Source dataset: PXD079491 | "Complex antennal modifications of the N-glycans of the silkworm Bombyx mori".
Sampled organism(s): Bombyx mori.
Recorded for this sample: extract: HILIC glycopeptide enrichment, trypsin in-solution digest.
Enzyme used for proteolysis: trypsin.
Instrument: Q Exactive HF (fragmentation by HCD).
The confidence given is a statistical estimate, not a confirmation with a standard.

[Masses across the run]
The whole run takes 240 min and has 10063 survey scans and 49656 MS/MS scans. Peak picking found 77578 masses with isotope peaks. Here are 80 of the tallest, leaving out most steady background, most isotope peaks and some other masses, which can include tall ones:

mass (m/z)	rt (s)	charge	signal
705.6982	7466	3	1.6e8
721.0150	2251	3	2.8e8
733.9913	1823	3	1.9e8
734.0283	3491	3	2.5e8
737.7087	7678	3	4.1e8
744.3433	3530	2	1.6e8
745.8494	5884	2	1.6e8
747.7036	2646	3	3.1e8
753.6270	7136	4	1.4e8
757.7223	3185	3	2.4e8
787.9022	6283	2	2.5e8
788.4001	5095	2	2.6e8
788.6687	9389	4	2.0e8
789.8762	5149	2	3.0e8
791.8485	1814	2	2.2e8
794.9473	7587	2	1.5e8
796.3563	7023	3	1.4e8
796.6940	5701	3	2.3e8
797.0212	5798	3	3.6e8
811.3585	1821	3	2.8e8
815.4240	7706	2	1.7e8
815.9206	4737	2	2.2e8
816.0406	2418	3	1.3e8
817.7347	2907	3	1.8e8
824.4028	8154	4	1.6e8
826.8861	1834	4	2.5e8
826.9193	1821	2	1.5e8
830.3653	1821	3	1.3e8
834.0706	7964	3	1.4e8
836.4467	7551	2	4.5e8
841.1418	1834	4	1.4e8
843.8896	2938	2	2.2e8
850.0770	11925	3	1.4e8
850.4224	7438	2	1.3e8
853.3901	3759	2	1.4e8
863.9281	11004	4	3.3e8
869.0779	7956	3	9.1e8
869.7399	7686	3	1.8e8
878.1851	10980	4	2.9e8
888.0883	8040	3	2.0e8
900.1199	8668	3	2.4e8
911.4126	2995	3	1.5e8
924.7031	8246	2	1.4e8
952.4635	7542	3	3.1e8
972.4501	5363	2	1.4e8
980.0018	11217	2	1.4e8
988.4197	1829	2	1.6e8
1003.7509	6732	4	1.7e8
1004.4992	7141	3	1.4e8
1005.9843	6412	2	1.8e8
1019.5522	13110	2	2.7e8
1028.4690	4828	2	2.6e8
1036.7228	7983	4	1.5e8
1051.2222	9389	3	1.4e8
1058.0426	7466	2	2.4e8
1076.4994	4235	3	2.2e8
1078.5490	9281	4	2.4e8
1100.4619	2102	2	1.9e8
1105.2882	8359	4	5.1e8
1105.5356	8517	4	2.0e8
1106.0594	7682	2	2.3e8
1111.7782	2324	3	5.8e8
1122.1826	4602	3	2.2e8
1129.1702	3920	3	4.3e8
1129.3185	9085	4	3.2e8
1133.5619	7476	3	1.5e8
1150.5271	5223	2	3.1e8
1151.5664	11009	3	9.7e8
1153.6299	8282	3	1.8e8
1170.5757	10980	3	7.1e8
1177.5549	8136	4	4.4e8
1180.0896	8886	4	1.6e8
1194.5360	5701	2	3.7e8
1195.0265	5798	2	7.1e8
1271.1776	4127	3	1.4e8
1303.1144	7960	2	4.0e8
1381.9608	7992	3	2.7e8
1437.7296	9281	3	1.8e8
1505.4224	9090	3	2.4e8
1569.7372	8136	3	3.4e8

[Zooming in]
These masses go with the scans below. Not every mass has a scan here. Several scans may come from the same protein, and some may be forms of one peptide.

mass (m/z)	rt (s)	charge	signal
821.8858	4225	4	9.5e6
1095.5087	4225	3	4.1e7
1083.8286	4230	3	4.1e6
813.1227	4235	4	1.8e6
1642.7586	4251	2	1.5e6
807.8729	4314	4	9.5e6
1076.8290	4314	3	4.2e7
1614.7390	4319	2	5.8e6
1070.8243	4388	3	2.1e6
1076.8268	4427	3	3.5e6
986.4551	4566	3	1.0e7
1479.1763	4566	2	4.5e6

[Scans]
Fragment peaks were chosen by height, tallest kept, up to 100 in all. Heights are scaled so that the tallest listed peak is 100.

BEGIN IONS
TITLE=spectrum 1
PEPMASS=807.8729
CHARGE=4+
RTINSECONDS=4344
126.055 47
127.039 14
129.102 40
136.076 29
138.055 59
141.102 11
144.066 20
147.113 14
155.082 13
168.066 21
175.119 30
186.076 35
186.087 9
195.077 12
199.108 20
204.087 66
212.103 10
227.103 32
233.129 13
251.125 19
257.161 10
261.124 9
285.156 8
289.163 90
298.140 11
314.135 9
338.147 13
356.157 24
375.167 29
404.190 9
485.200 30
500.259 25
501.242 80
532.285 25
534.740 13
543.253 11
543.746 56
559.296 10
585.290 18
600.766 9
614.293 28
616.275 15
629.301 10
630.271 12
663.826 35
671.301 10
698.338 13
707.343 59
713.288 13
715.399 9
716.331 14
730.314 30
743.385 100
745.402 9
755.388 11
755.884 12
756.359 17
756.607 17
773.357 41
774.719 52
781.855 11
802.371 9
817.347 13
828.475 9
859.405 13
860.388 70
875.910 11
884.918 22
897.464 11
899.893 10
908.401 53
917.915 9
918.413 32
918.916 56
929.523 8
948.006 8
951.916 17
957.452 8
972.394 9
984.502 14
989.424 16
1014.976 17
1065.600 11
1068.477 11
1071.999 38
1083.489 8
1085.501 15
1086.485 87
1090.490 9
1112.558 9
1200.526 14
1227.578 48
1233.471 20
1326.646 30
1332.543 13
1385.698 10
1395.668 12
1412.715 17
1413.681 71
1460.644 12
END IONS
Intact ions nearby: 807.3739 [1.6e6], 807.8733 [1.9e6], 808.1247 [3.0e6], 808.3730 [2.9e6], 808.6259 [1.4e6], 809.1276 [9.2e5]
Fragment matches:
| m/z | ion |
|---|---|
| 175.119 | y1 |
| 289.163 | y2 |
| 404.190 | y3 |
| 501.242 | y4 |
| 251.125 | y4 2+ |
| 629.301 | y5 |
| 716.331 | y6 |
| 773.357 | y7 |
| 860.388 | y8 |
| 989.424 | y9 |
| 1086.485 | y10 |
| 543.746 | y10 2+ |
| 1200.526 | y11 |
| 600.766 | y11 2+ |
| 1460.644 | y13 |
| 908.401 | y18 2+ |
| 951.916 | y19 2+ |
| 743.385 | b6 |
| 897.464 | b8 |
| 1112.558 | b10 |
| 1227.578 | b11 |
| 614.293 | b11 2+ |
| 1326.646 | b12 |
| 663.826 | b12 2+ |
| 1413.681 | b13 |
| 707.343 | b13 2+ |
| 884.918 | b18 2+ |
| 1014.976 | b20 2+ |
| 1071.999 | b21 2+ |
| 1068.477 | y10-H2O |
| 534.740 | y10-H2O 2+ |
| 899.893 | y18-NH3 2+ |
| 1395.668 | b13-H2O |
| 698.338 | b13-H2O 2+ |
| 875.910 | b18-H2O 2+ |
| 155.082 | internal PG |
| 199.108 | internal PE-CO |
| 212.103 | internal NP |
| 227.103 | internal PE |
| 233.129 | internal PY-CO |
| 261.124 | internal PY |
| 314.135 | internal PES |
| 356.157 | internal PGGGS |
| 375.167 | internal PYN |
| 485.200 | internal PGSQD |
| 136.076 | imm(Y) |
Likeliest peptide: RPPYTQPGSQDVSPGGGSPYNPESGSQPN[Deamidated]NR
Estimated probability: 95%

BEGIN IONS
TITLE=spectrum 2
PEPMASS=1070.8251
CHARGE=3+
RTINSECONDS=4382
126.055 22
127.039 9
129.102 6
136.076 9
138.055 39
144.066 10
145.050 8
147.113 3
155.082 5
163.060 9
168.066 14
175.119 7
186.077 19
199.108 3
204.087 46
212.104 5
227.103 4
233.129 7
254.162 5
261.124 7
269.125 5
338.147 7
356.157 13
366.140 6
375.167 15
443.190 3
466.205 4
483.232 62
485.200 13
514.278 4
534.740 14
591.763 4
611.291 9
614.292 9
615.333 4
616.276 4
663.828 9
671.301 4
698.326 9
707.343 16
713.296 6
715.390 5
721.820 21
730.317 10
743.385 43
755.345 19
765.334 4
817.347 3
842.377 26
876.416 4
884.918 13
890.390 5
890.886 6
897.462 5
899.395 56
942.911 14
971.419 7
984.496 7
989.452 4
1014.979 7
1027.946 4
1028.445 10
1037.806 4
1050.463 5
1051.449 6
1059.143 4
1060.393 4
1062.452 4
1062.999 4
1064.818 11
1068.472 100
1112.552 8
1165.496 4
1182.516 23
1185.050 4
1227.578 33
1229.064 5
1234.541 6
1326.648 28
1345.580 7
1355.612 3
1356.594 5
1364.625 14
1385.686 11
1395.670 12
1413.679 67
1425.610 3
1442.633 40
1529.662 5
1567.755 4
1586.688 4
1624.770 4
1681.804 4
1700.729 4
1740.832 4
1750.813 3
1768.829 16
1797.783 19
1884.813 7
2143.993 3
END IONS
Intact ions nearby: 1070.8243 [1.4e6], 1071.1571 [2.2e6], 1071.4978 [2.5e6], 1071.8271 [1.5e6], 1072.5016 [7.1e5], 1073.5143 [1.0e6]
Fragment matches:
| m/z | ion |
|---|---|
| 175.119 | y1 |
| 483.232 | y4 |
| 611.291 | y5 |
| 698.326 | y6 |
| 755.345 | y7 |
| 842.377 | y8 |
| 971.419 | y9 |
| 1068.472 | y10 |
| 534.740 | y10 2+ |
| 1182.516 | y11 |
| 591.763 | y11 2+ |
| 1345.580 | y12 |
| 1442.633 | y13 |
| 721.820 | y13 2+ |
| 1529.662 | y14 |
| 765.334 | y14 2+ |
| 1586.688 | y15 |
| 1700.729 | y17 |
| 1797.783 | y18 |
| 899.395 | y18 2+ |
| 1884.813 | y19 |
| 942.911 | y19 2+ |
| 1234.541 | y25 2+ |
| 254.162 | b2 |
| 514.278 | b4 |
| 743.385 | b6 |
| 897.462 | b8 |
| 984.496 | b9 |
| 1112.552 | b10 |
| 1227.578 | b11 |
| 614.292 | b11 2+ |
| 1326.648 | b12 |
| 663.828 | b12 2+ |
| 1413.679 | b13 |
| 707.343 | b13 2+ |
| 1567.755 | b15 |
| 1624.770 | b16 |
| 1681.804 | b17 |
| 1768.829 | b18 |
| 884.918 | b18 2+ |
| 1014.979 | b20 2+ |
| 1185.050 | b23 2+ |
| 1364.625 | b27 2+ |
| 466.205 | y4-NH3 |
| 1050.463 | y10-H2O |
| 1051.449 | y10-NH3 |
| 1165.496 | y11-NH3 |
| 1425.610 | y13-NH3 |
| 890.390 | y18-H2O 2+ |
| 890.886 | y18-NH3 2+ |
| 1395.670 | b13-H2O |
| 1750.813 | b18-H2O |
| 1062.999 | b21-H2O 2+ |
| 1355.612 | b27-H2O 2+ |
| 715.390 | a6 |
| 1385.686 | a13 |
| 1740.832 | a18 |
| 1064.818 | parent-H2O 3+ |
| 155.082 | internal PG |
| 199.108 | internal PE-CO |
| 212.104 | internal NP |
| 227.103 | internal PE |
| 233.129 | internal PY-CO |
| 261.124 | internal PY |
| 269.125 | internal PGGG |
| 356.157 | internal PGGGS |
| 375.167 | internal PYN |
| 485.200 | internal PGSQD |
| 136.076 | imm(Y) |
Likeliest peptide: RPPYTQPGSQDVSPGGGSPYNPESGSQPNN[Ammonia-loss]R
Estimated probability: 35%
Competing matches: RPPYTQPGSQDVSPGGGSPYNPESGSQPN[Ammonia-loss]NR 35%; something unlisted 30%
The peaks do not settle the modification site.

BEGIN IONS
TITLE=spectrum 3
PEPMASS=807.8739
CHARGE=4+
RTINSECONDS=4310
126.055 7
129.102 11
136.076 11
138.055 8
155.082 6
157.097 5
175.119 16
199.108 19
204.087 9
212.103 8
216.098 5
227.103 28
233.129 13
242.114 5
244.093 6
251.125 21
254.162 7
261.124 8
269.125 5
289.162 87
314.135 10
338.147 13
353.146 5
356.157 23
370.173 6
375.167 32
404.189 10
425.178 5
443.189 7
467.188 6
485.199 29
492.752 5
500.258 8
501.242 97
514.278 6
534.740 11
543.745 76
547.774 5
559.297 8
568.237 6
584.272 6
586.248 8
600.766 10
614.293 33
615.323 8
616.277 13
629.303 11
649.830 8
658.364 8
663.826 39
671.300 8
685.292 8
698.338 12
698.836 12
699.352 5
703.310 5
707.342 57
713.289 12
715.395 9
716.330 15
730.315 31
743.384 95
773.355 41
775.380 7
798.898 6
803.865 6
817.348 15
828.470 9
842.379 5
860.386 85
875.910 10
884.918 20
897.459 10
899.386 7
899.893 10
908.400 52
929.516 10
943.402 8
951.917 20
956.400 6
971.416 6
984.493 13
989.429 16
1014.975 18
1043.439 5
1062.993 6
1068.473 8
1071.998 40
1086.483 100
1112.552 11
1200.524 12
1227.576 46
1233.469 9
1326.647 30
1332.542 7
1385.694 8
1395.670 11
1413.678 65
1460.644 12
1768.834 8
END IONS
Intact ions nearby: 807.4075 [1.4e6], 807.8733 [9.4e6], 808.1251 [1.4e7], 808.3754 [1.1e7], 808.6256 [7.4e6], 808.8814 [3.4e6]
Same precursor as scan 1. Shared peaks include scan 1's y9, y10, y10 2+, y11, y11 2+, y13, y18 2+ and y19 2+.
Fragment matches:
| m/z | ion |
|---|---|
| 175.119 | y1 |
| 289.162 | y2 |
| 404.189 | y3 |
| 501.242 | y4 |
| 251.125 | y4 2+ |
| 629.303 | y5 |
| 716.330 | y6 |
| 773.355 | y7 |
| 860.386 | y8 |
| 989.429 | y9 |
| 1086.483 | y10 |
| 543.745 | y10 2+ |
| 1200.524 | y11 |
| 600.766 | y11 2+ |
| 1460.644 | y13 |
| 908.400 | y18 2+ |
| 951.917 | y19 2+ |
| 254.162 | b2 |
| 514.278 | b4 |
| 615.323 | b5 |
| 743.384 | b6 |
| 897.459 | b8 |
| 984.493 | b9 |
| 492.752 | b9 2+ |
| 1112.552 | b10 |
| 1227.576 | b11 |
| 614.293 | b11 2+ |
| 1326.647 | b12 |
| 663.826 | b12 2+ |
| 1413.678 | b13 |
| 707.342 | b13 2+ |
| 1768.834 | b18 |
| 884.918 | b18 2+ |
| 1014.975 | b20 2+ |
| 1071.998 | b21 2+ |
| 842.379 | y8-H2O |
| 971.416 | y9-H2O |
| 1068.473 | y10-H2O |
| 534.740 | y10-H2O 2+ |
| 899.386 | y18-H2O 2+ |
| 899.893 | y18-NH3 2+ |
| 943.402 | y19-NH3 2+ |
| 547.774 | b10-H2O 2+ |
| 1395.670 | b13-H2O |
| 698.338 | b13-H2O 2+ |
| 698.836 | b13-NH3 2+ |
| 775.380 | b15-H2O 2+ |
| 875.910 | b18-H2O 2+ |
| 1062.993 | b21-H2O 2+ |
| 155.082 | internal PG |
| 199.108 | internal PE-CO |
| 212.103 | internal NP |
| 216.098 | internal SQ |
| 227.103 | internal PE |
| 233.129 | internal PY-CO |
| 242.114 | internal PGS |
| 244.093 | internal QD |
| 261.124 | internal PY |
| 269.125 | internal PGGG |
| 314.135 | internal PES |
| 356.157 | internal PGGGS |
| 370.173 | internal QPGS |
| 375.167 | internal PYN |
| 485.199 | internal PGSQD |
| 584.272 | internal PGSQDV |
| 586.248 | internal PESGSQ |
| 136.076 | imm(Y) |
Likeliest peptide: RPPYTQPGSQDVSPGGGSPYNPESGSQPN[Deamidated]NR
Estimated probability: 95%

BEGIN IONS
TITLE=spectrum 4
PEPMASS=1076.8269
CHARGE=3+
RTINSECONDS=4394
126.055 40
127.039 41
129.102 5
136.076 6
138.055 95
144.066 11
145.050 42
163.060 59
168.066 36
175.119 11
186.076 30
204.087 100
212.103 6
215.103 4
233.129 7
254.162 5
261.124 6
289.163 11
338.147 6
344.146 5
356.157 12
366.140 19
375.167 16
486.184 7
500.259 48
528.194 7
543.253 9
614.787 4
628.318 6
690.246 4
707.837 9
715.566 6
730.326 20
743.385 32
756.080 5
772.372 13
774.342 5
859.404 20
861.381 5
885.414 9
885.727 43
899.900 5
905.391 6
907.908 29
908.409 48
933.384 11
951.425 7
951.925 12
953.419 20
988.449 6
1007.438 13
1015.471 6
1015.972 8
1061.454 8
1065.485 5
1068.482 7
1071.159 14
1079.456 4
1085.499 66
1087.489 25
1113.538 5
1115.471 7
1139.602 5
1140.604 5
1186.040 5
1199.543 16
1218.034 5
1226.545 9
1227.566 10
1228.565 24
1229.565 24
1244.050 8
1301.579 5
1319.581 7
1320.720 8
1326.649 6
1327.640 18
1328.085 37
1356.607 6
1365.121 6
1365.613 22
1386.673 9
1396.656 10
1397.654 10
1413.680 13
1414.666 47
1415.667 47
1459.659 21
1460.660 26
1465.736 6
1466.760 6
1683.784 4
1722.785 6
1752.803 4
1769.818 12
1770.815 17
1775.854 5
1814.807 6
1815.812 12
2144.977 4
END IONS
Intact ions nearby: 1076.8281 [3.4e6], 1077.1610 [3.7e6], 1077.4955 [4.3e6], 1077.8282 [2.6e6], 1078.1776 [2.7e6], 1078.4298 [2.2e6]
The same neutral mass as scan 1, in a different charge state. A modification may sit on another residue here, which would move the fragments between the two sites. The peaks in common include that scan's b6, y1 and y2.
Fragment matches:
| m/z | ion |
|---|---|
| 175.119 | y1 |
| 289.163 | y2 |
| 500.259 | y4 |
| 628.318 | y5 |
| 772.372 | y7 |
| 859.404 | y8 |
| 988.449 | y9 |
| 1085.499 | y10 |
| 543.253 | y10 2+ |
| 1199.543 | y11 |
| 1459.659 | y13 |
| 730.326 | y13 2+ |
| 1814.807 | y18 |
| 907.908 | y18 2+ |
| 951.425 | y19 2+ |
| 254.162 | b2 |
| 743.385 | b6 |
| 1113.538 | b10 |
| 1228.565 | b11 |
| 614.787 | b11 2+ |
| 1327.640 | b12 |
| 1414.666 | b13 |
| 707.837 | b13 2+ |
| 1769.818 | b18 |
| 885.414 | b18 2+ |
| 1015.471 | b20 2+ |
| 1365.121 | b27 2+ |
| 1068.482 | y10-NH3 |
| 1396.656 | b13-H2O |
| 1752.803 | b18-NH3 |
| 1356.607 | b27-NH3 2+ |
| 1386.673 | a13 |
| 1071.159 | parent-NH3 3+ |
| 212.103 | internal PGG |
| 344.146 | internal Q[Deamidated]DV |
| 356.157 | internal PGGGS |
| 375.167 | internal PYN |
| 486.184 | internal PGSQ[Deamidated]D |
| 136.076 | imm(Y) |
| 908.409 | y18 2+ isotope |
| 951.925 | y19 2+ isotope |
| 1015.972 | b20 2+ isotope |
| 1229.565 | b11 isotope |
| 1397.654 | b13-H2O isotope |
| 1415.667 | b13 isotope |
| 1460.660 | y13 isotope |
| 1770.815 | b18 isotope |
| 1815.812 | y18 isotope |
Likeliest peptide: RPPYTQPGSQ[Deamidated]DVSPGGGSPYNPESGSQPNNR
Estimated probability: 90%

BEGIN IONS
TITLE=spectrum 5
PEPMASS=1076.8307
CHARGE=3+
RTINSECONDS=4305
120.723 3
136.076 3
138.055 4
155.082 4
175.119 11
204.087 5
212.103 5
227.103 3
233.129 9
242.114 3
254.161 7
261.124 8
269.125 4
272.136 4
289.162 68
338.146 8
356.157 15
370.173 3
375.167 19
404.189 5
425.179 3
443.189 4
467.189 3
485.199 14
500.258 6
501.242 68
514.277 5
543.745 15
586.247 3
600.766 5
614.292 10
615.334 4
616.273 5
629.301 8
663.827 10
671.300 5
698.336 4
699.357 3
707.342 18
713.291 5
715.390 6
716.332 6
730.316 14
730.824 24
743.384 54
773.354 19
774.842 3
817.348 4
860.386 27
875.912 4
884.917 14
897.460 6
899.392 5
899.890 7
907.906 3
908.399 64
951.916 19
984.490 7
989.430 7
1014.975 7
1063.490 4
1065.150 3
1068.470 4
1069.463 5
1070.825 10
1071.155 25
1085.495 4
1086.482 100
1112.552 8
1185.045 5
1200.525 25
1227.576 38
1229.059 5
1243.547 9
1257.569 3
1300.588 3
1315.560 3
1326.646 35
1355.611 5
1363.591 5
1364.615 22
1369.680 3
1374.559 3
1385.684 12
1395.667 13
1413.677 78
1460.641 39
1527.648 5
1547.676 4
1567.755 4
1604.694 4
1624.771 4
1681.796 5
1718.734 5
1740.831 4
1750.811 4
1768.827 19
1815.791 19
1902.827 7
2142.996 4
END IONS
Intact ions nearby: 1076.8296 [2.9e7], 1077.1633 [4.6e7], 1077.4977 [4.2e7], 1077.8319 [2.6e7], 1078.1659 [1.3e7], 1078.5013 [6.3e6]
The same neutral mass as scan 3, at another charge and at about the same time. Recurring here: that scan's y9, y10, y10 2+, y11, y11 2+, y13, y18 2+ and y19 2+.
Fragment matches:
| m/z | ion |
|---|---|
| 175.119 | y1 |
| 289.162 | y2 |
| 404.189 | y3 |
| 501.242 | y4 |
| 629.301 | y5 |
| 716.332 | y6 |
| 773.354 | y7 |
| 860.386 | y8 |
| 989.430 | y9 |
| 1086.482 | y10 |
| 543.745 | y10 2+ |
| 1200.525 | y11 |
| 600.766 | y11 2+ |
| 1363.591 | y12 |
| 1460.641 | y13 |
| 730.824 | y13 2+ |
| 1547.676 | y14 |
| 1604.694 | y15 |
| 1718.734 | y17 |
| 1815.791 | y18 |
| 908.399 | y18 2+ |
| 1902.827 | y19 |
| 951.916 | y19 2+ |
| 1243.547 | y25 2+ |
| 254.161 | b2 |
| 514.277 | b4 |
| 743.384 | b6 |
| 897.460 | b8 |
| 984.490 | b9 |
| 1112.552 | b10 |
| 1227.576 | b11 |
| 614.292 | b11 2+ |
| 1326.646 | b12 |
| 663.827 | b12 2+ |
| 1413.677 | b13 |
| 707.342 | b13 2+ |
| 1567.755 | b15 |
| 1624.771 | b16 |
| 1681.796 | b17 |
| 1768.827 | b18 |
| 884.917 | b18 2+ |
| 1014.975 | b20 2+ |
| 2142.996 | b21 |
| 1185.045 | b23 2+ |
| 1300.588 | b26 2+ |
| 1364.615 | b27 2+ |
| 272.136 | y2-NH3 |
| 1068.470 | y10-H2O |
| 1069.463 | y10-NH3 |
| 899.392 | y18-H2O 2+ |
| 899.890 | y18-NH3 2+ |
| 1395.667 | b13-H2O |
| 698.336 | b13-H2O 2+ |
| 1750.811 | b18-H2O |
| 875.912 | b18-H2O 2+ |
| 1063.490 | b21-NH3 2+ |
| 1355.611 | b27-H2O 2+ |
| 715.390 | a6 |
| 1385.684 | a13 |
| 1740.831 | a18 |
| 1070.825 | parent-H2O 3+ |
| 1071.155 | parent-NH3 3+ |
| 155.082 | internal PG |
| 212.103 | internal NP |
| 227.103 | internal PE |
| 233.129 | internal PY-CO |
| 242.114 | internal PGS |
| 261.124 | internal PY |
| 269.125 | internal PGGG |
| 356.157 | internal PGGGS |
| 370.173 | internal QPGS |
| 375.167 | internal PYN |
| 485.199 | internal PGSQD |
| 586.247 | internal PESGSQ |
| 136.076 | imm(Y) |
Likeliest peptide: RPPYTQPGSQDVSPGGGSPYNPESGSQPN[Deamidated]NR
Estimated probability: 99%

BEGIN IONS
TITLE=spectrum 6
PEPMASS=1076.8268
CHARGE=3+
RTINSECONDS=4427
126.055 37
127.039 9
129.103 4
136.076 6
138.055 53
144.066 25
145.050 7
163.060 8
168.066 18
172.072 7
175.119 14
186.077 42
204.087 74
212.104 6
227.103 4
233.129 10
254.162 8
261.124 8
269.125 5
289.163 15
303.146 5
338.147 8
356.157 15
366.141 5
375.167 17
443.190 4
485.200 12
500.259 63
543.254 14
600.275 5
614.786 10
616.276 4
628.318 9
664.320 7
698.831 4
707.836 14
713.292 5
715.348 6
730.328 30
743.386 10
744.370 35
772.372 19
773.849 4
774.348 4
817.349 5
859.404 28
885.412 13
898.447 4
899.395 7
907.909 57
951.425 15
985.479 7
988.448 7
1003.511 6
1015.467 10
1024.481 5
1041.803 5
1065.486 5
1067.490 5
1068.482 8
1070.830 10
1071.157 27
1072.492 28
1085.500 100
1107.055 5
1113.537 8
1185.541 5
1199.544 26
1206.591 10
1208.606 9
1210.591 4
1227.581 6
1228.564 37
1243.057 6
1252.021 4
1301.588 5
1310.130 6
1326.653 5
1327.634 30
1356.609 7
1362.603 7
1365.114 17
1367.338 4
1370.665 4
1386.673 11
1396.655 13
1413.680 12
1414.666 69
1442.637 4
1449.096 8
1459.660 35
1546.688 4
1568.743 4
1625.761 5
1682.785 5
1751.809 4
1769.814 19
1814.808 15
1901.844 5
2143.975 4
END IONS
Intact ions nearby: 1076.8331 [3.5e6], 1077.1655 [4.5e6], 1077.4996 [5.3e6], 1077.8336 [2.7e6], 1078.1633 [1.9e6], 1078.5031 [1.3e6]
Same precursor as scan 4. A modification may sit on another residue here, which would move the fragments between the two sites. Shared peaks include scan 4's y10, y10 2+, y11, y13, y13 2+, y18, y18 2+ and y19 2+.
Fragment matches:
| m/z | ion |
|---|---|
| 175.119 | y1 |
| 289.163 | y2 |
| 500.259 | y4 |
| 628.318 | y5 |
| 715.348 | y6 |
| 772.372 | y7 |
| 859.404 | y8 |
| 988.448 | y9 |
| 1085.500 | y10 |
| 543.254 | y10 2+ |
| 1199.544 | y11 |
| 600.275 | y11 2+ |
| 1362.603 | y12 |
| 1459.660 | y13 |
| 730.328 | y13 2+ |
| 1546.688 | y14 |
| 773.849 | y14 2+ |
| 1814.808 | y18 |
| 907.909 | y18 2+ |
| 1901.844 | y19 |
| 951.425 | y19 2+ |
| 1243.057 | y25 2+ |
| 254.162 | b2 |
| 744.370 | b6 |
| 898.447 | b8 |
| 985.479 | b9 |
| 1113.537 | b10 |
| 1228.564 | b11 |
| 614.786 | b11 2+ |
| 1327.634 | b12 |
| 664.320 | b12 2+ |
| 1414.666 | b13 |
| 707.836 | b13 2+ |
| 1568.743 | b15 |
| 1625.761 | b16 |
| 1682.785 | b17 |
| 1769.814 | b18 |
| 885.412 | b18 2+ |
| 1015.467 | b20 2+ |
| 2143.975 | b21 |
| 1072.492 | b21 2+ |
| 1185.541 | b23 2+ |
| 1365.114 | b27 2+ |
| 1067.490 | y10-H2O |
| 1068.482 | y10-NH3 |
| 1442.637 | y13-NH3 |
| 899.395 | y18-NH3 2+ |
| 1396.655 | b13-H2O |
| 698.831 | b13-H2O 2+ |
| 1751.809 | b18-H2O |
| 1356.609 | b27-NH3 2+ |
| 1386.673 | a13 |
| 1070.830 | parent-H2O 3+ |
| 1071.157 | parent-NH3 3+ |
| 172.072 | internal GGG |
| 212.104 | internal NP |
| 227.103 | internal Q[Deamidated]P |
| 233.129 | internal PY-CO |
| 261.124 | internal PY |
| 269.125 | internal PGGG |
| 356.157 | internal PGGGS |
| 375.167 | internal PYN |
| 485.200 | internal PGSQD |
| 136.076 | imm(Y) |
| 774.348 | y14 2+ isotope |
Likeliest peptide: RPPYTQ[Deamidated]PGSQDVSPGGGSPYNPESGSQPNNR
Estimated probability: 90%

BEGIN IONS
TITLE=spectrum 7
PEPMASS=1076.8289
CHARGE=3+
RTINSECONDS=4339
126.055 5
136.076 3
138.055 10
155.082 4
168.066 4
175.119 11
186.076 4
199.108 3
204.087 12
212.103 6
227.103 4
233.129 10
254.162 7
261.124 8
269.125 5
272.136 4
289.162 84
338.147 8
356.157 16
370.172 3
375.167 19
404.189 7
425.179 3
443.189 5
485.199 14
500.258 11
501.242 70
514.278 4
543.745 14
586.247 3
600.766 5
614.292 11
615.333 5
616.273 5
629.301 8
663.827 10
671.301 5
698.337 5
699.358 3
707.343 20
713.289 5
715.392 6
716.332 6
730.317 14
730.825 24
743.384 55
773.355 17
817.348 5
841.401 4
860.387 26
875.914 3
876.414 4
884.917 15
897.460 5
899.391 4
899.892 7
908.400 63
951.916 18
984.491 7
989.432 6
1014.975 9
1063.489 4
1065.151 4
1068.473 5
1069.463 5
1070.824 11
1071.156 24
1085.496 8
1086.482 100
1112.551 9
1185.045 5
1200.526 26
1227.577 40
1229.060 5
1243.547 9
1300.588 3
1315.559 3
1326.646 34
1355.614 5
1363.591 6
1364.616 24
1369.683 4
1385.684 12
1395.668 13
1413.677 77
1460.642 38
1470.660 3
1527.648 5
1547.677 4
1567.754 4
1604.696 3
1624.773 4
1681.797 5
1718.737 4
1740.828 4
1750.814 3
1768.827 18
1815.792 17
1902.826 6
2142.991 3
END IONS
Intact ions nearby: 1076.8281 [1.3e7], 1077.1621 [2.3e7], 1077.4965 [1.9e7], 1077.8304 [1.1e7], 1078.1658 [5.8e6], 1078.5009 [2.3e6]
The same neutral mass as scan 3, in a different charge state and at about the same time. The peaks in common include that scan's y9, y10, y10 2+, y11, y11 2+, y13, y18 2+ and y19 2+.
Fragment matches:
| m/z | ion |
|---|---|
| 175.119 | y1 |
| 289.162 | y2 |
| 404.189 | y3 |
| 501.242 | y4 |
| 629.301 | y5 |
| 716.332 | y6 |
| 773.355 | y7 |
| 860.387 | y8 |
| 989.432 | y9 |
| 1086.482 | y10 |
| 543.745 | y10 2+ |
| 1200.526 | y11 |
| 600.766 | y11 2+ |
| 1363.591 | y12 |
| 1460.642 | y13 |
| 730.825 | y13 2+ |
| 1547.677 | y14 |
| 1604.696 | y15 |
| 1718.737 | y17 |
| 1815.792 | y18 |
| 908.400 | y18 2+ |
| 1902.826 | y19 |
| 951.916 | y19 2+ |
| 1243.547 | y25 2+ |
| 254.162 | b2 |
| 514.278 | b4 |
| 743.384 | b6 |
| 897.460 | b8 |
| 984.491 | b9 |
| 1112.551 | b10 |
| 1227.577 | b11 |
| 614.292 | b11 2+ |
| 1326.646 | b12 |
| 663.827 | b12 2+ |
| 1413.677 | b13 |
| 707.343 | b13 2+ |
| 1567.754 | b15 |
| 1624.773 | b16 |
| 1681.797 | b17 |
| 841.401 | b17 2+ |
| 1768.827 | b18 |
| 884.917 | b18 2+ |
| 1014.975 | b20 2+ |
| 2142.991 | b21 |
| 1185.045 | b23 2+ |
| 1300.588 | b26 2+ |
| 1364.616 | b27 2+ |
| 1470.660 | b29 2+ |
| 272.136 | y2-NH3 |
| 1068.473 | y10-H2O |
| 1069.463 | y10-NH3 |
| 899.391 | y18-H2O 2+ |
| 899.892 | y18-NH3 2+ |
| 1395.668 | b13-H2O |
| 698.337 | b13-H2O 2+ |
| 1750.814 | b18-H2O |
| 875.914 | b18-H2O 2+ |
| 1063.489 | b21-NH3 2+ |
| 1355.614 | b27-H2O 2+ |
| 715.392 | a6 |
| 1385.684 | a13 |
| 1740.828 | a18 |
| 1070.824 | parent-H2O 3+ |
| 1071.156 | parent-NH3 3+ |
| 155.082 | internal PG |
| 199.108 | internal PE-CO |
| 212.103 | internal NP |
| 227.103 | internal PE |
| 233.129 | internal PY-CO |
| 261.124 | internal PY |
| 269.125 | internal PGGG |
| 356.157 | internal PGGGS |
| 370.172 | internal QPGS |
| 375.167 | internal PYN |
| 485.199 | internal PGSQD |
| 586.247 | internal PESGSQ |
| 136.076 | imm(Y) |
| 876.414 | b18-H2O 2+ isotope |
Likeliest peptide: RPPYTQPGSQDVSPGGGSPYNPESGSQPN[Deamidated]NR
Estimated probability: 99%

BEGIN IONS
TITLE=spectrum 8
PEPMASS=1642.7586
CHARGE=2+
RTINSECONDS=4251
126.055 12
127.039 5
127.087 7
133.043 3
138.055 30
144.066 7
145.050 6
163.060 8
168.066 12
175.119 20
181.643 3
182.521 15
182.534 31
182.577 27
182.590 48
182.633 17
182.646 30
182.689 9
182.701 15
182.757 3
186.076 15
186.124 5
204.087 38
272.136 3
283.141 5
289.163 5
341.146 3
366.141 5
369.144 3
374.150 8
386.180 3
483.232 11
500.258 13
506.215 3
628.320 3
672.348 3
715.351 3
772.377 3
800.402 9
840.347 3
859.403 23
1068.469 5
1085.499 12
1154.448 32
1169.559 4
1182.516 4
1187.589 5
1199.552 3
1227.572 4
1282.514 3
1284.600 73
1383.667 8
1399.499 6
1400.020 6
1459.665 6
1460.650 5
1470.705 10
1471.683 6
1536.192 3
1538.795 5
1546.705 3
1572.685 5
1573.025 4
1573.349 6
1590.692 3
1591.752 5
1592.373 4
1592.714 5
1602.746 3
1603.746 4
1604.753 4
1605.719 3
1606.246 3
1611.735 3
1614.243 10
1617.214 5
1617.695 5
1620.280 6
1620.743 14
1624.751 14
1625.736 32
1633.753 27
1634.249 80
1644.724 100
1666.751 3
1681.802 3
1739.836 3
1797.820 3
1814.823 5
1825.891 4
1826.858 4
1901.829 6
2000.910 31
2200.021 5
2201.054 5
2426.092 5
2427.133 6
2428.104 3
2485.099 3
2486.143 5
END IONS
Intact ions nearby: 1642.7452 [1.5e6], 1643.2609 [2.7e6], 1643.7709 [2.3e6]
Compared with scan 5, the neutral mass is about 56.03 Da heavier. Recurring here: that scan's y1 and y2. Moved by the same mass: scan 5's y6 to 772.377 (y7 here).
Fragment matches:
| m/z | ion |
|---|---|
| 175.119 | y1 |
| 289.163 | y2 |
| 500.258 | y4 |
| 628.320 | y5 |
| 715.351 | y6 |
| 772.377 | y7 |
| 859.403 | y8 |
| 1085.499 | y10 |
| 1199.552 | y11 |
| 1459.665 | y13 |
| 1546.705 | y14 |
| 1814.823 | y18 |
| 1901.829 | y19 |
| 2000.910 | y20 |
| 2485.099 | y25 |
| 1536.192 | y30 2+ |
| 672.348 | b5 |
| 800.402 | b6 |
| 1169.559 | b10 |
| 1284.600 | b11 |
| 1383.667 | b12 |
| 1470.705 | b13 |
| 1624.751 | b15 |
| 1681.802 | b16 |
| 2200.021 | b21 |
| 2426.092 | b23 |
| 272.136 | y2-NH3 |
| 386.180 | y3-NH3 |
| 483.232 | y4-NH3 |
| 1068.469 | y10-NH3 |
| 1182.516 | y11-NH3 |
| 1633.753 | parent-H2O 2+ |
| 1634.249 | parent-NH3 2+ |
| 283.141 | internal QPG |
| 341.146 | internal NPE |
Likeliest peptide: [Carbamidomethyl]-RPPYTQPGSQDVSPGGGSPYNPESGSQPNNR
Estimated probability: 80%
Competing matches: something unlisted 20%

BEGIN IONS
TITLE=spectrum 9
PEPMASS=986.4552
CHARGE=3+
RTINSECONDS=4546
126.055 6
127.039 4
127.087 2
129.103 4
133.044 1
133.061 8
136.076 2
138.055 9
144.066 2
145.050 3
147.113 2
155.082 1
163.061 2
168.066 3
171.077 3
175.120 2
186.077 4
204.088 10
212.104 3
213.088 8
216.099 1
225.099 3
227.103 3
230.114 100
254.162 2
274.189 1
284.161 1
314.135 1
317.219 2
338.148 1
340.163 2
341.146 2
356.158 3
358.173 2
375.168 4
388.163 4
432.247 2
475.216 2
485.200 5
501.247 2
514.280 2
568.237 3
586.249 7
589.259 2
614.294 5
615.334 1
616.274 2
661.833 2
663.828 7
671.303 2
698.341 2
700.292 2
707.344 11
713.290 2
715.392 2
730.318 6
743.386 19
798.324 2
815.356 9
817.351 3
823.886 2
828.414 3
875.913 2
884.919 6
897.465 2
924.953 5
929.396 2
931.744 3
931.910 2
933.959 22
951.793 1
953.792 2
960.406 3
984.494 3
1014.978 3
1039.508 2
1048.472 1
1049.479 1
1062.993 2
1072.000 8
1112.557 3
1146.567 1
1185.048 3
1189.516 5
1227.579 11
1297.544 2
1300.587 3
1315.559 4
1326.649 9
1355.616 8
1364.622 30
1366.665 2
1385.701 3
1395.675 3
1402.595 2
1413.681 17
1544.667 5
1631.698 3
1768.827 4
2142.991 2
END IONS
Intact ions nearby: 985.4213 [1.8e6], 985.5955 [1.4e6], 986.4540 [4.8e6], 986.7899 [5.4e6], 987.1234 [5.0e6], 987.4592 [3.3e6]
Compared with scan 1, this peptide measures about 271.12 Da lighter. The peaks in common include scan 1's b11 2+, b12, b12 2+, b13, b13 2+, b18 2+, b20 2+ and b21 2+. Moved by the same mass: that scan's y5 to 358.173 (y3 here), y8 to 589.259 (y6 here), y10 to 815.356 (y8 here), y11 to 929.396 (y9 here), y13 to 1189.516 (y11 here).
Fragment matches:
| m/z | ion |
|---|---|
| 133.061 | y1 |
| 230.114 | y2 |
| 358.173 | y3 |
| 589.259 | y6 |
| 815.356 | y8 |
| 929.396 | y9 |
| 1189.516 | y11 |
| 1544.667 | y16 |
| 1631.698 | y17 |
| 254.162 | b2 |
| 514.280 | b4 |
| 743.386 | b6 |
| 897.465 | b8 |
| 984.494 | b9 |
| 1112.557 | b10 |
| 1227.579 | b11 |
| 614.294 | b11 2+ |
| 1326.649 | b12 |
| 663.828 | b12 2+ |
| 1413.681 | b13 |
| 707.344 | b13 2+ |
| 1768.827 | b18 |
| 884.919 | b18 2+ |
| 1014.978 | b20 2+ |
| 2142.991 | b21 |
| 1072.000 | b21 2+ |
| 1185.048 | b23 2+ |
| 1300.587 | b26 2+ |
| 1364.622 | b27 2+ |
| 212.104 | y2-H2O |
| 213.088 | y2-NH3 |
| 340.163 | y3-H2O |
| 341.146 | y3-NH3 |
| 485.200 | y5-NH3 |
| 700.292 | y7-H2O |
| 798.324 | y8-NH3 |
| 1315.559 | y13-H2O |
| 1395.675 | b13-H2O |
| 698.341 | b13-H2O 2+ |
| 875.913 | b18-H2O 2+ |
| 1062.993 | b21-H2O 2+ |
| 1355.616 | b27-H2O 2+ |
| 715.392 | a6 |
| 127.087 | internal PG-CO |
| 155.082 | internal PG |
| 216.099 | internal SQ |
| 227.103 | internal PE |
| 284.161 | internal VSP |
| 314.135 | internal PES |
| 356.158 | internal PGGGS |
| 375.168 | internal PYN |
| 586.249 | internal PESGSQ |
| 136.076 | imm(Y) |
Likeliest peptide: RPPYTQPGSQDVSPGGGSPYNPESGSQPN
Estimated probability: 99%

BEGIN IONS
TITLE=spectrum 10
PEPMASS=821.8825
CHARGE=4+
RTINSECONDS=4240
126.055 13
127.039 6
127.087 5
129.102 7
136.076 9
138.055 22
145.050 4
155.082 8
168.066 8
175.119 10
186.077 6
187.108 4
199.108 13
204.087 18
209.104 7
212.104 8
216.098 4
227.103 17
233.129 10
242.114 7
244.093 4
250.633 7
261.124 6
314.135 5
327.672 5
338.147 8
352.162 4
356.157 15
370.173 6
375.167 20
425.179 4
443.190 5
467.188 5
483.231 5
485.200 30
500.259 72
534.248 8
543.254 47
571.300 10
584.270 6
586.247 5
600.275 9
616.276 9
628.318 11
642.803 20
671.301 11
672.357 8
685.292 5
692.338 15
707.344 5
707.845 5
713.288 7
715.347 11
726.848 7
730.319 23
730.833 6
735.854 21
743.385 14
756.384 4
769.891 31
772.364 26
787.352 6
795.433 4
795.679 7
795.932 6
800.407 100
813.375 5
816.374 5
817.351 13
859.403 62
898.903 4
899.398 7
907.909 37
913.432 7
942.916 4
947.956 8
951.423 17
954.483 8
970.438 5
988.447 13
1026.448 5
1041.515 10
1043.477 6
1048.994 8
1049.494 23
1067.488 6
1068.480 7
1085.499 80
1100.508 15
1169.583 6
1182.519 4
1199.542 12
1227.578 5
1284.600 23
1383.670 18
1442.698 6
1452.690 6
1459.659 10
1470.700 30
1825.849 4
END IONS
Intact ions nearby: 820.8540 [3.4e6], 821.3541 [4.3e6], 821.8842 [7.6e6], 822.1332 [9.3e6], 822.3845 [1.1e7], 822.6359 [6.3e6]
Fragment matches: no assignments
Likeliest peptide: no confident match

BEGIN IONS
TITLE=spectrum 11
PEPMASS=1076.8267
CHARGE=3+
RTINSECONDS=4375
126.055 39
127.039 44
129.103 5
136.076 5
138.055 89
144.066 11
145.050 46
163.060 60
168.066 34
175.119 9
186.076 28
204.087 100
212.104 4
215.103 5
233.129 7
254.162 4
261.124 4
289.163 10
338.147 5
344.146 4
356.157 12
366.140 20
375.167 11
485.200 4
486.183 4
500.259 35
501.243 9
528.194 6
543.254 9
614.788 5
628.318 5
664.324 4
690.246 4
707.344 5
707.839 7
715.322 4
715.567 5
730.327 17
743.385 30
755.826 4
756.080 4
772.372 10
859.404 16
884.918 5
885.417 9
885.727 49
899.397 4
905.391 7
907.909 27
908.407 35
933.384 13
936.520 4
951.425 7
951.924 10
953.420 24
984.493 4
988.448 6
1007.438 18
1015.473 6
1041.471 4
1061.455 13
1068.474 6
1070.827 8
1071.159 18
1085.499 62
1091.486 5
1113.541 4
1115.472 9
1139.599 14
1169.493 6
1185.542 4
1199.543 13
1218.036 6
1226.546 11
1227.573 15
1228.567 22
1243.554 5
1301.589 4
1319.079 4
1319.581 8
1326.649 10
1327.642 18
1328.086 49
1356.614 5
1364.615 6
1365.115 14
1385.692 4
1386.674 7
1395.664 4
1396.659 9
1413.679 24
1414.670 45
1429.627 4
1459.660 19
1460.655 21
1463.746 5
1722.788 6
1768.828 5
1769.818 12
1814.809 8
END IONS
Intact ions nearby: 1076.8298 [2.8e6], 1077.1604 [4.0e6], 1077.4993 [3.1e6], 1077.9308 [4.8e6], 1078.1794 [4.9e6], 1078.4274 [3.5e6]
Same precursor as scan 6. A modification may sit on another residue here, which would move the fragments between the two sites. Recurring here: that scan's y10, y10 2+, y11, y13, y13 2+, y18, y18 2+ and y19 2+.
Fragment matches:
| m/z | ion |
|---|---|
| 175.119 | y1 |
| 289.163 | y2 |
| 500.259 | y4 |
| 628.318 | y5 |
| 772.372 | y7 |
| 859.404 | y8 |
| 988.448 | y9 |
| 1085.499 | y10 |
| 543.254 | y10 2+ |
| 1199.543 | y11 |
| 1459.660 | y13 |
| 730.327 | y13 2+ |
| 1814.809 | y18 |
| 907.909 | y18 2+ |
| 951.425 | y19 2+ |
| 1243.554 | y25 2+ |
| 254.162 | b2 |
| 743.385 | b6 |
| 984.493 | b9 |
| 1113.541 | b10 |
| 1228.567 | b11 |
| 614.788 | b11 2+ |
| 1327.642 | b12 |
| 664.324 | b12 2+ |
| 1414.670 | b13 |
| 707.839 | b13 2+ |
| 1769.818 | b18 |
| 885.417 | b18 2+ |
| 1015.473 | b20 2+ |
| 1185.542 | b23 2+ |
| 1365.115 | b27 2+ |
| 1068.474 | y10-NH3 |
| 899.397 | y18-NH3 2+ |
| 1396.659 | b13-H2O |
| 1356.614 | b27-NH3 2+ |
| 1386.674 | a13 |
| 1070.827 | parent-H2O 3+ |
| 1071.159 | parent-NH3 3+ |
| 212.104 | internal PGG |
| 344.146 | internal Q[Deamidated]DV |
| 356.157 | internal PGGGS |
| 375.167 | internal PYN |
| 486.183 | internal PGSQ[Deamidated]D |
| 136.076 | imm(Y) |
| 908.407 | y18 2+ isotope |
| 951.924 | y19 2+ isotope |
| 1460.655 | y13 isotope |
Likeliest peptide: RPPYTQPGSQ[Deamidated]DVSPGGGSPYNPESGSQPNNR
Estimated probability: 98%

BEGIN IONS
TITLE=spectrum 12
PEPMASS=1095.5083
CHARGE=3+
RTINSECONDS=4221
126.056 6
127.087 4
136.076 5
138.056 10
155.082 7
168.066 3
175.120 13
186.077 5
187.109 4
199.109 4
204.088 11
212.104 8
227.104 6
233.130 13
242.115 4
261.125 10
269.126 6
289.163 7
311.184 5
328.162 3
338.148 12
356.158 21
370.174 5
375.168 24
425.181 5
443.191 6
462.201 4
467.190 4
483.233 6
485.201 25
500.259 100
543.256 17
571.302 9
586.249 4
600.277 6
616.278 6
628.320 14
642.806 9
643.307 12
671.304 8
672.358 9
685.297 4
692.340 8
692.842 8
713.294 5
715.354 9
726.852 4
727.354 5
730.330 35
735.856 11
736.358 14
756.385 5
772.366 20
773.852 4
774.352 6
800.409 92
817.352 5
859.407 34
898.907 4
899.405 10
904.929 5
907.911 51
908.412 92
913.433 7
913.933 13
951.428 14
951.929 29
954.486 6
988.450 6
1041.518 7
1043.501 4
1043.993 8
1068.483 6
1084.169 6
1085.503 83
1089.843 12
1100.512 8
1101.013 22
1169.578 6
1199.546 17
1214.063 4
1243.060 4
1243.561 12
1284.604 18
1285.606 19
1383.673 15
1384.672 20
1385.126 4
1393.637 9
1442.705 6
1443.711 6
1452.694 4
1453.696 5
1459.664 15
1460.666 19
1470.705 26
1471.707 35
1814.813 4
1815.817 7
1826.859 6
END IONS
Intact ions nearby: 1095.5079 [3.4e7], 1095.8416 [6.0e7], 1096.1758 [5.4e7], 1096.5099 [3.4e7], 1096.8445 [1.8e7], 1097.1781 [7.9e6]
Fragment matches:
| m/z | ion |
|---|---|
| 175.120 | y1 |
| 289.163 | y2 |
| 500.259 | y4 |
| 628.320 | y5 |
| 715.354 | y6 |
| 859.407 | y8 |
| 988.450 | y9 |
| 1085.503 | y10 |
| 543.256 | y10 2+ |
| 1199.546 | y11 |
| 600.277 | y11 2+ |
| 1459.664 | y13 |
| 730.330 | y13 2+ |
| 773.852 | y14 2+ |
| 1814.813 | y18 |
| 907.911 | y18 2+ |
| 951.428 | y19 2+ |
| 1243.060 | y25 2+ |
| 311.184 | b2 |
| 571.302 | b4 |
| 800.409 | b6 |
| 954.486 | b8 |
| 1041.518 | b9 |
| 1169.578 | b10 |
| 1284.604 | b11 |
| 642.806 | b11 2+ |
| 1383.673 | b12 |
| 692.340 | b12 2+ |
| 1470.705 | b13 |
| 735.856 | b13 2+ |
| 913.433 | b18 2+ |
| 1100.512 | b21 2+ |
| 483.233 | y4-NH3 |
| 1068.483 | y10-NH3 |
| 898.907 | y18-H2O 2+ |
| 899.405 | y18-NH3 2+ |
| 328.162 | b5-NH3 2+ |
| 1452.694 | b13-H2O |
| 726.852 | b13-H2O 2+ |
| 1442.705 | a13 |
| 1089.843 | parent-NH3 3+ |
| 127.087 | internal PG-CO |
| 155.082 | internal PG |
| 187.109 | internal VS |
| 199.109 | internal PE-CO |
| 212.104 | internal NP |
| 227.104 | internal PE |
| 233.130 | internal PY-CO |
| 242.115 | internal PGS |
| 261.125 | internal PY |
| 269.126 | internal PGGG |
| 356.158 | internal PGGGS |
| 370.174 | internal QPGS |
| 375.168 | internal PYN |
| 462.201 | internal SPYN |
| 485.201 | internal PGSQD |
| 586.249 | internal PESGSQ |
| 136.076 | imm(Y) |
| 643.307 | b11 2+ isotope |
| 692.842 | b12 2+ isotope |
| 727.354 | b13-H2O 2+ isotope |
| 736.358 | b13 2+ isotope |
| 774.352 | y14 2+ isotope |
| 908.412 | y18 2+ isotope |
| 913.933 | b18 2+ isotope |
| 951.929 | y19 2+ isotope |
| 1285.606 | b11 isotope |
| 1384.672 | b12 isotope |
| 1443.711 | a13 isotope |
| 1453.696 | b13-H2O isotope |
| 1460.666 | y13 isotope |
| 1471.707 | b13 isotope |
| 1815.817 | y18 isotope |
Likeliest peptide: [Carbamidomethyl]-RPPYTQPGSQDVSPGGGSPYNPESGSQPNNR
Estimated probability: 45%
Competing matches: something unlisted 55%

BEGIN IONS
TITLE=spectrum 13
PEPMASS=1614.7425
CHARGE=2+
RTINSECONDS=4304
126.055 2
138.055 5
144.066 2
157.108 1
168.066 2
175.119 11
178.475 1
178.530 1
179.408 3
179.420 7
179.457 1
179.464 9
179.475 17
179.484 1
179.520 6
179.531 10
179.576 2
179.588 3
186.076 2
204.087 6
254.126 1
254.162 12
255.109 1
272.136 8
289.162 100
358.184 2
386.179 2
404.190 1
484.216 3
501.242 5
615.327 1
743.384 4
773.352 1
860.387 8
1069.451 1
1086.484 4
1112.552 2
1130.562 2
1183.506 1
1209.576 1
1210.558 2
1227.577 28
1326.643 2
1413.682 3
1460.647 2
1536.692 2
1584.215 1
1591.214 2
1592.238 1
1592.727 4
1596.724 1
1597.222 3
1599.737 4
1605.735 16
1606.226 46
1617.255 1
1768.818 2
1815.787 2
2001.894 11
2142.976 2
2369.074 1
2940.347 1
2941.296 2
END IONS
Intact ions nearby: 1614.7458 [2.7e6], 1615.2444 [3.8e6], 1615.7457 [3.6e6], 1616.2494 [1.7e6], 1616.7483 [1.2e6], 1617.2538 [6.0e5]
The same neutral mass as scan 5, at another charge and at about the same time. Shared peaks include that scan's y2, y3, y4, y7, y8, y10, y13 and y18.
Fragment matches:
| m/z | ion |
|---|---|
| 175.119 | y1 |
| 289.162 | y2 |
| 404.190 | y3 |
| 501.242 | y4 |
| 773.352 | y7 |
| 860.387 | y8 |
| 1086.484 | y10 |
| 1460.647 | y13 |
| 1815.787 | y18 |
| 2001.894 | y20 |
| 1536.692 | y30 2+ |
| 254.162 | b2 |
| 615.327 | b5 |
| 743.384 | b6 |
| 1112.552 | b10 |
| 1227.577 | b11 |
| 1326.643 | b12 |
| 1413.682 | b13 |
| 1768.818 | b18 |
| 2142.976 | b21 |
| 2369.074 | b23 |
| 157.108 | y1-H2O |
| 272.136 | y2-NH3 |
| 386.179 | y3-H2O |
| 484.216 | y4-NH3 |
| 1069.451 | y10-NH3 |
| 1183.506 | y11-NH3 |
| 1209.576 | b11-H2O |
| 1210.558 | b11-NH3 |
| 1605.735 | parent-H2O 2+ |
| 1606.226 | parent-NH3 2+ |
Likeliest peptide: RPPYTQPGSQDVSPGGGSPYNPESGSQPN[Deamidated]NR
Estimated probability: 99%

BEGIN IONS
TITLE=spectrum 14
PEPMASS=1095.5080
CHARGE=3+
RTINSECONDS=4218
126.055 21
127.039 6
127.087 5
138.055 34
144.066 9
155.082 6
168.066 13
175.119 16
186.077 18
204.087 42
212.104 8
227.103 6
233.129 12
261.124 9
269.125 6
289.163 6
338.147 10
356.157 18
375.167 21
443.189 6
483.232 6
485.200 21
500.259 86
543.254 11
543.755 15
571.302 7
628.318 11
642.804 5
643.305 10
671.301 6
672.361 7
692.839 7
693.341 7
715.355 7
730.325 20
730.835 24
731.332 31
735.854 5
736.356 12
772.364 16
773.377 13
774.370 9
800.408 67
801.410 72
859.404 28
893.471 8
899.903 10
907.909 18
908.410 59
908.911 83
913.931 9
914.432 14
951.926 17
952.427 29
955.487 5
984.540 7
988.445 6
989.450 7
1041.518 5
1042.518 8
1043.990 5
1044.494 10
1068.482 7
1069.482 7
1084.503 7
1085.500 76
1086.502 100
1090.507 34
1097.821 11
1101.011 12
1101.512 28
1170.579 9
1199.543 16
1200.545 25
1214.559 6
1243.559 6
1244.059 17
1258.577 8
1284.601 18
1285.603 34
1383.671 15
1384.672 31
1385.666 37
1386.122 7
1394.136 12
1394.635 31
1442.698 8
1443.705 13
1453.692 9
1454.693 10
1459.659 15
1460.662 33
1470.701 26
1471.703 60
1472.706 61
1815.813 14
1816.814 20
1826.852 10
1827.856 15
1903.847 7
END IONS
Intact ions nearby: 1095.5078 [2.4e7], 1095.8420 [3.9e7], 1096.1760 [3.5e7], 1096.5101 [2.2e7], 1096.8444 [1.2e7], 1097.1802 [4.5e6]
Fragment matches:
| m/z | ion |
|---|---|
| 175.119 | y1 |
| 289.163 | y2 |
| 500.259 | y4 |
| 628.318 | y5 |
| 715.355 | y6 |
| 772.364 | y7 |
| 859.404 | y8 |
| 988.445 | y9 |
| 1085.500 | y10 |
| 543.254 | y10 2+ |
| 1199.543 | y11 |
| 1459.659 | y13 |
| 907.909 | y18 2+ |
| 571.302 | b4 |
| 800.408 | b6 |
| 1041.518 | b9 |
| 1284.601 | b11 |
| 642.804 | b11 2+ |
| 1383.671 | b12 |
| 1470.701 | b13 |
| 735.854 | b13 2+ |
| 483.232 | y4-NH3 |
| 1068.482 | y10-NH3 |
| 1442.698 | a13 |
| 212.104 | internal PGG |
| 269.125 | internal PGGG |
| 356.157 | internal PGGGS |
| 375.167 | internal PYN |
| 485.200 | internal PGSQD |
| 543.755 | y10 2+ isotope |
| 989.450 | y9 isotope |
| 1069.482 | y10-NH3 isotope |
| 1086.502 | y10 isotope |
| 1443.705 | a13 isotope |
Likeliest peptide: [Carbamidomethyl]-RPPYTQPGSQDVSPGGGSPYNPESGSQPNNR
Estimated probability: 50%
Competing matches: something unlisted 50%

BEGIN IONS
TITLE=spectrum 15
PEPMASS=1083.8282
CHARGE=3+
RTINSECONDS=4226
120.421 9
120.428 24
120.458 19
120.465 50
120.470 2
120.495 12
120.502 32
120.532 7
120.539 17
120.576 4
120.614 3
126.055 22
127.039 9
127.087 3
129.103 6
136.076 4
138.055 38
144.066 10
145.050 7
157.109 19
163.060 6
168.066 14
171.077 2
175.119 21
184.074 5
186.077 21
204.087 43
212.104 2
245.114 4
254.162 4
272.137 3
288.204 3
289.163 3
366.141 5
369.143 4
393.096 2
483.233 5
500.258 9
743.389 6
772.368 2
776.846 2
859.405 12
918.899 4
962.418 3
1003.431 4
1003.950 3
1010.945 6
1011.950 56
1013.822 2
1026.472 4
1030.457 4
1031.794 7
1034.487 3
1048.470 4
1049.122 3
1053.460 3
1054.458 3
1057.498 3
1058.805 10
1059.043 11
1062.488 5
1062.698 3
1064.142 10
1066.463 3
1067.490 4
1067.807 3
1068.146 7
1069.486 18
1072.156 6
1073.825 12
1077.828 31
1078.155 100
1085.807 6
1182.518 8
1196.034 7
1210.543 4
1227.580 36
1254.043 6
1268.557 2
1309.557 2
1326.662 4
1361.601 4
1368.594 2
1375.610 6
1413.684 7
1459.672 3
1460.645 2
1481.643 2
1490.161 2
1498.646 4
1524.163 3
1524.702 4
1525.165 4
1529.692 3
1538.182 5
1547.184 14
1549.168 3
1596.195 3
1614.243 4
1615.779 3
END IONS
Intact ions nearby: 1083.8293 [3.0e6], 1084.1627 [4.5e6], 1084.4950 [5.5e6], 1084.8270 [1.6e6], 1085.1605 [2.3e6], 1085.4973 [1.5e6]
Fragment matches:
| m/z | ion |
|---|---|
| 175.119 | y1 |
| 289.163 | y2 |
| 500.258 | y4 |
| 772.368 | y7 |
| 859.405 | y8 |
| 1481.643 | y13 |
| 918.899 | y18 2+ |
| 962.418 | y19 2+ |
| 1011.950 | y20 2+ |
| 1254.043 | y25 2+ |
| 1368.594 | y27 2+ |
| 1498.646 | y29 2+ |
| 1547.184 | y30 2+ |
| 1031.794 | y30 3+ |
| 254.162 | b2 |
| 743.389 | b6 |
| 1227.580 | b11 |
| 1413.684 | b13 |
| 1196.034 | b23 2+ |
| 1375.610 | b27 2+ |
| 1538.182 | b30 2+ |
| 157.109 | y1-H2O |
| 272.137 | y2-NH3 |
| 483.233 | y4-NH3 |
| 1003.431 | y20-NH3 2+ |
| 1309.557 | y26-NH3 2+ |
| 1210.543 | b11-NH3 |
| 1077.828 | parent-H2O 3+ |
| 1078.155 | parent-NH3 3+ |
| 212.104 | internal PGG |
| 136.076 | imm(Y) |
Likeliest peptide: RPPYTQPGSQDVSPGGGSPYNPESGSQPNNR with a sodium ion in place of a proton (+21.982 Da) (unlocalised)
Estimated probability: 40%
Competing matches: something unlisted 60%

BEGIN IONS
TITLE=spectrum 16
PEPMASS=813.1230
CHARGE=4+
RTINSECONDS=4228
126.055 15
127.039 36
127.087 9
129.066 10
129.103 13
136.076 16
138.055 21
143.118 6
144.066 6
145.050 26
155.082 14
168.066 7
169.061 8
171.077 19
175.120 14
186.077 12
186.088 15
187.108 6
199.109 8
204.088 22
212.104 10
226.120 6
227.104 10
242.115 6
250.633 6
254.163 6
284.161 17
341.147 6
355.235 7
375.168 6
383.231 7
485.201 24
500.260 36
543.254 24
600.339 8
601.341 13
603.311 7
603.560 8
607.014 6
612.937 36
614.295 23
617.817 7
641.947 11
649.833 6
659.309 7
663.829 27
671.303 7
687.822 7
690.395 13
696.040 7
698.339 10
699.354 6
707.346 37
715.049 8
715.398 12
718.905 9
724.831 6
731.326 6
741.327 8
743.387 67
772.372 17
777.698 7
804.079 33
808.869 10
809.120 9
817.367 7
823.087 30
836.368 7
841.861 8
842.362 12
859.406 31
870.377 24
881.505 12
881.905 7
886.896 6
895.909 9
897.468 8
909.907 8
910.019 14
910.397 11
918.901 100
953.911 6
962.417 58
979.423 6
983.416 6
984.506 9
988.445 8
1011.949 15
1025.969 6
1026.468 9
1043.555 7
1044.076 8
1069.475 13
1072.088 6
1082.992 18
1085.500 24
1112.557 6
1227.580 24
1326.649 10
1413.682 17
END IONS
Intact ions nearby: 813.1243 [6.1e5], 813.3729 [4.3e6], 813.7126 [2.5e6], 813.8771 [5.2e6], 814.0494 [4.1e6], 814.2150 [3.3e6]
Fragment matches: no assignments
Likeliest peptide: unknown

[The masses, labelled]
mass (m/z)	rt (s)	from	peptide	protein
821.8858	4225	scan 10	not assigned	-
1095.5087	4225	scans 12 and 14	[Carbamidomethyl]-RPPYTQPGSQDVSPGGGSPYNPESGSQPNNR (only a guess)	Hemolin (A0A8R2R6D9), if the peptide is right
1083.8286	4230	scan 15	RPPYTQPGSQDVSPGGGSPYNPESGSQPNNR + a sodium ion in place of a proton (+21.982 Da) (site open) (only a guess)	Hemolin (A0A8R2R6D9), if the peptide is right
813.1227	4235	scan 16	not assigned	-
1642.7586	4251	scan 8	[Carbamidomethyl]-RPPYTQPGSQDVSPGGGSPYNPESGSQPNNR (uncertain)	Hemolin (A0A8R2R6D9), if the peptide is right
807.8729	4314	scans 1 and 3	RPPYTQPGSQDVSPGGGSPYNPESGSQPN[Deamidated]NR	Hemolin (A0A8R2R6D9)
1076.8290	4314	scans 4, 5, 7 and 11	RPPYTQPGSQDVSPGGGSPYNPESGSQPN[Deamidated]NR	Hemolin (A0A8R2R6D9)
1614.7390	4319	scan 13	RPPYTQPGSQDVSPGGGSPYNPESGSQPN[Deamidated]NR	Hemolin (A0A8R2R6D9)
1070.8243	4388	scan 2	RPPYTQPGSQDVSPGGGSPYNPESGSQPNN[Ammonia-loss]R (only a guess)	Hemolin (A0A8R2R6D9), if the peptide is right
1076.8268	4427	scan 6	RPPYTQ[Deamidated]PGSQDVSPGGGSPYNPESGSQPNNR	Hemolin (A0A8R2R6D9)
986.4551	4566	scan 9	RPPYTQPGSQDVSPGGGSPYNPESGSQPN	Hemolin (A0A8R2R6D9)
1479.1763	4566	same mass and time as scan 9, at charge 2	RPPYTQPGSQDVSPGGGSPYNPESGSQPN	Hemolin (A0A8R2R6D9)

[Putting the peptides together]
- Scans 1, 3, 4, 5, 6, 7, 9, 11 and 13: 2 peptides of Hemolin (A0A8R2R6D9). These scans cover residues 912-942 of its 4079 residues. Scans 2, 8, 12, 14 and 15 may belong here too.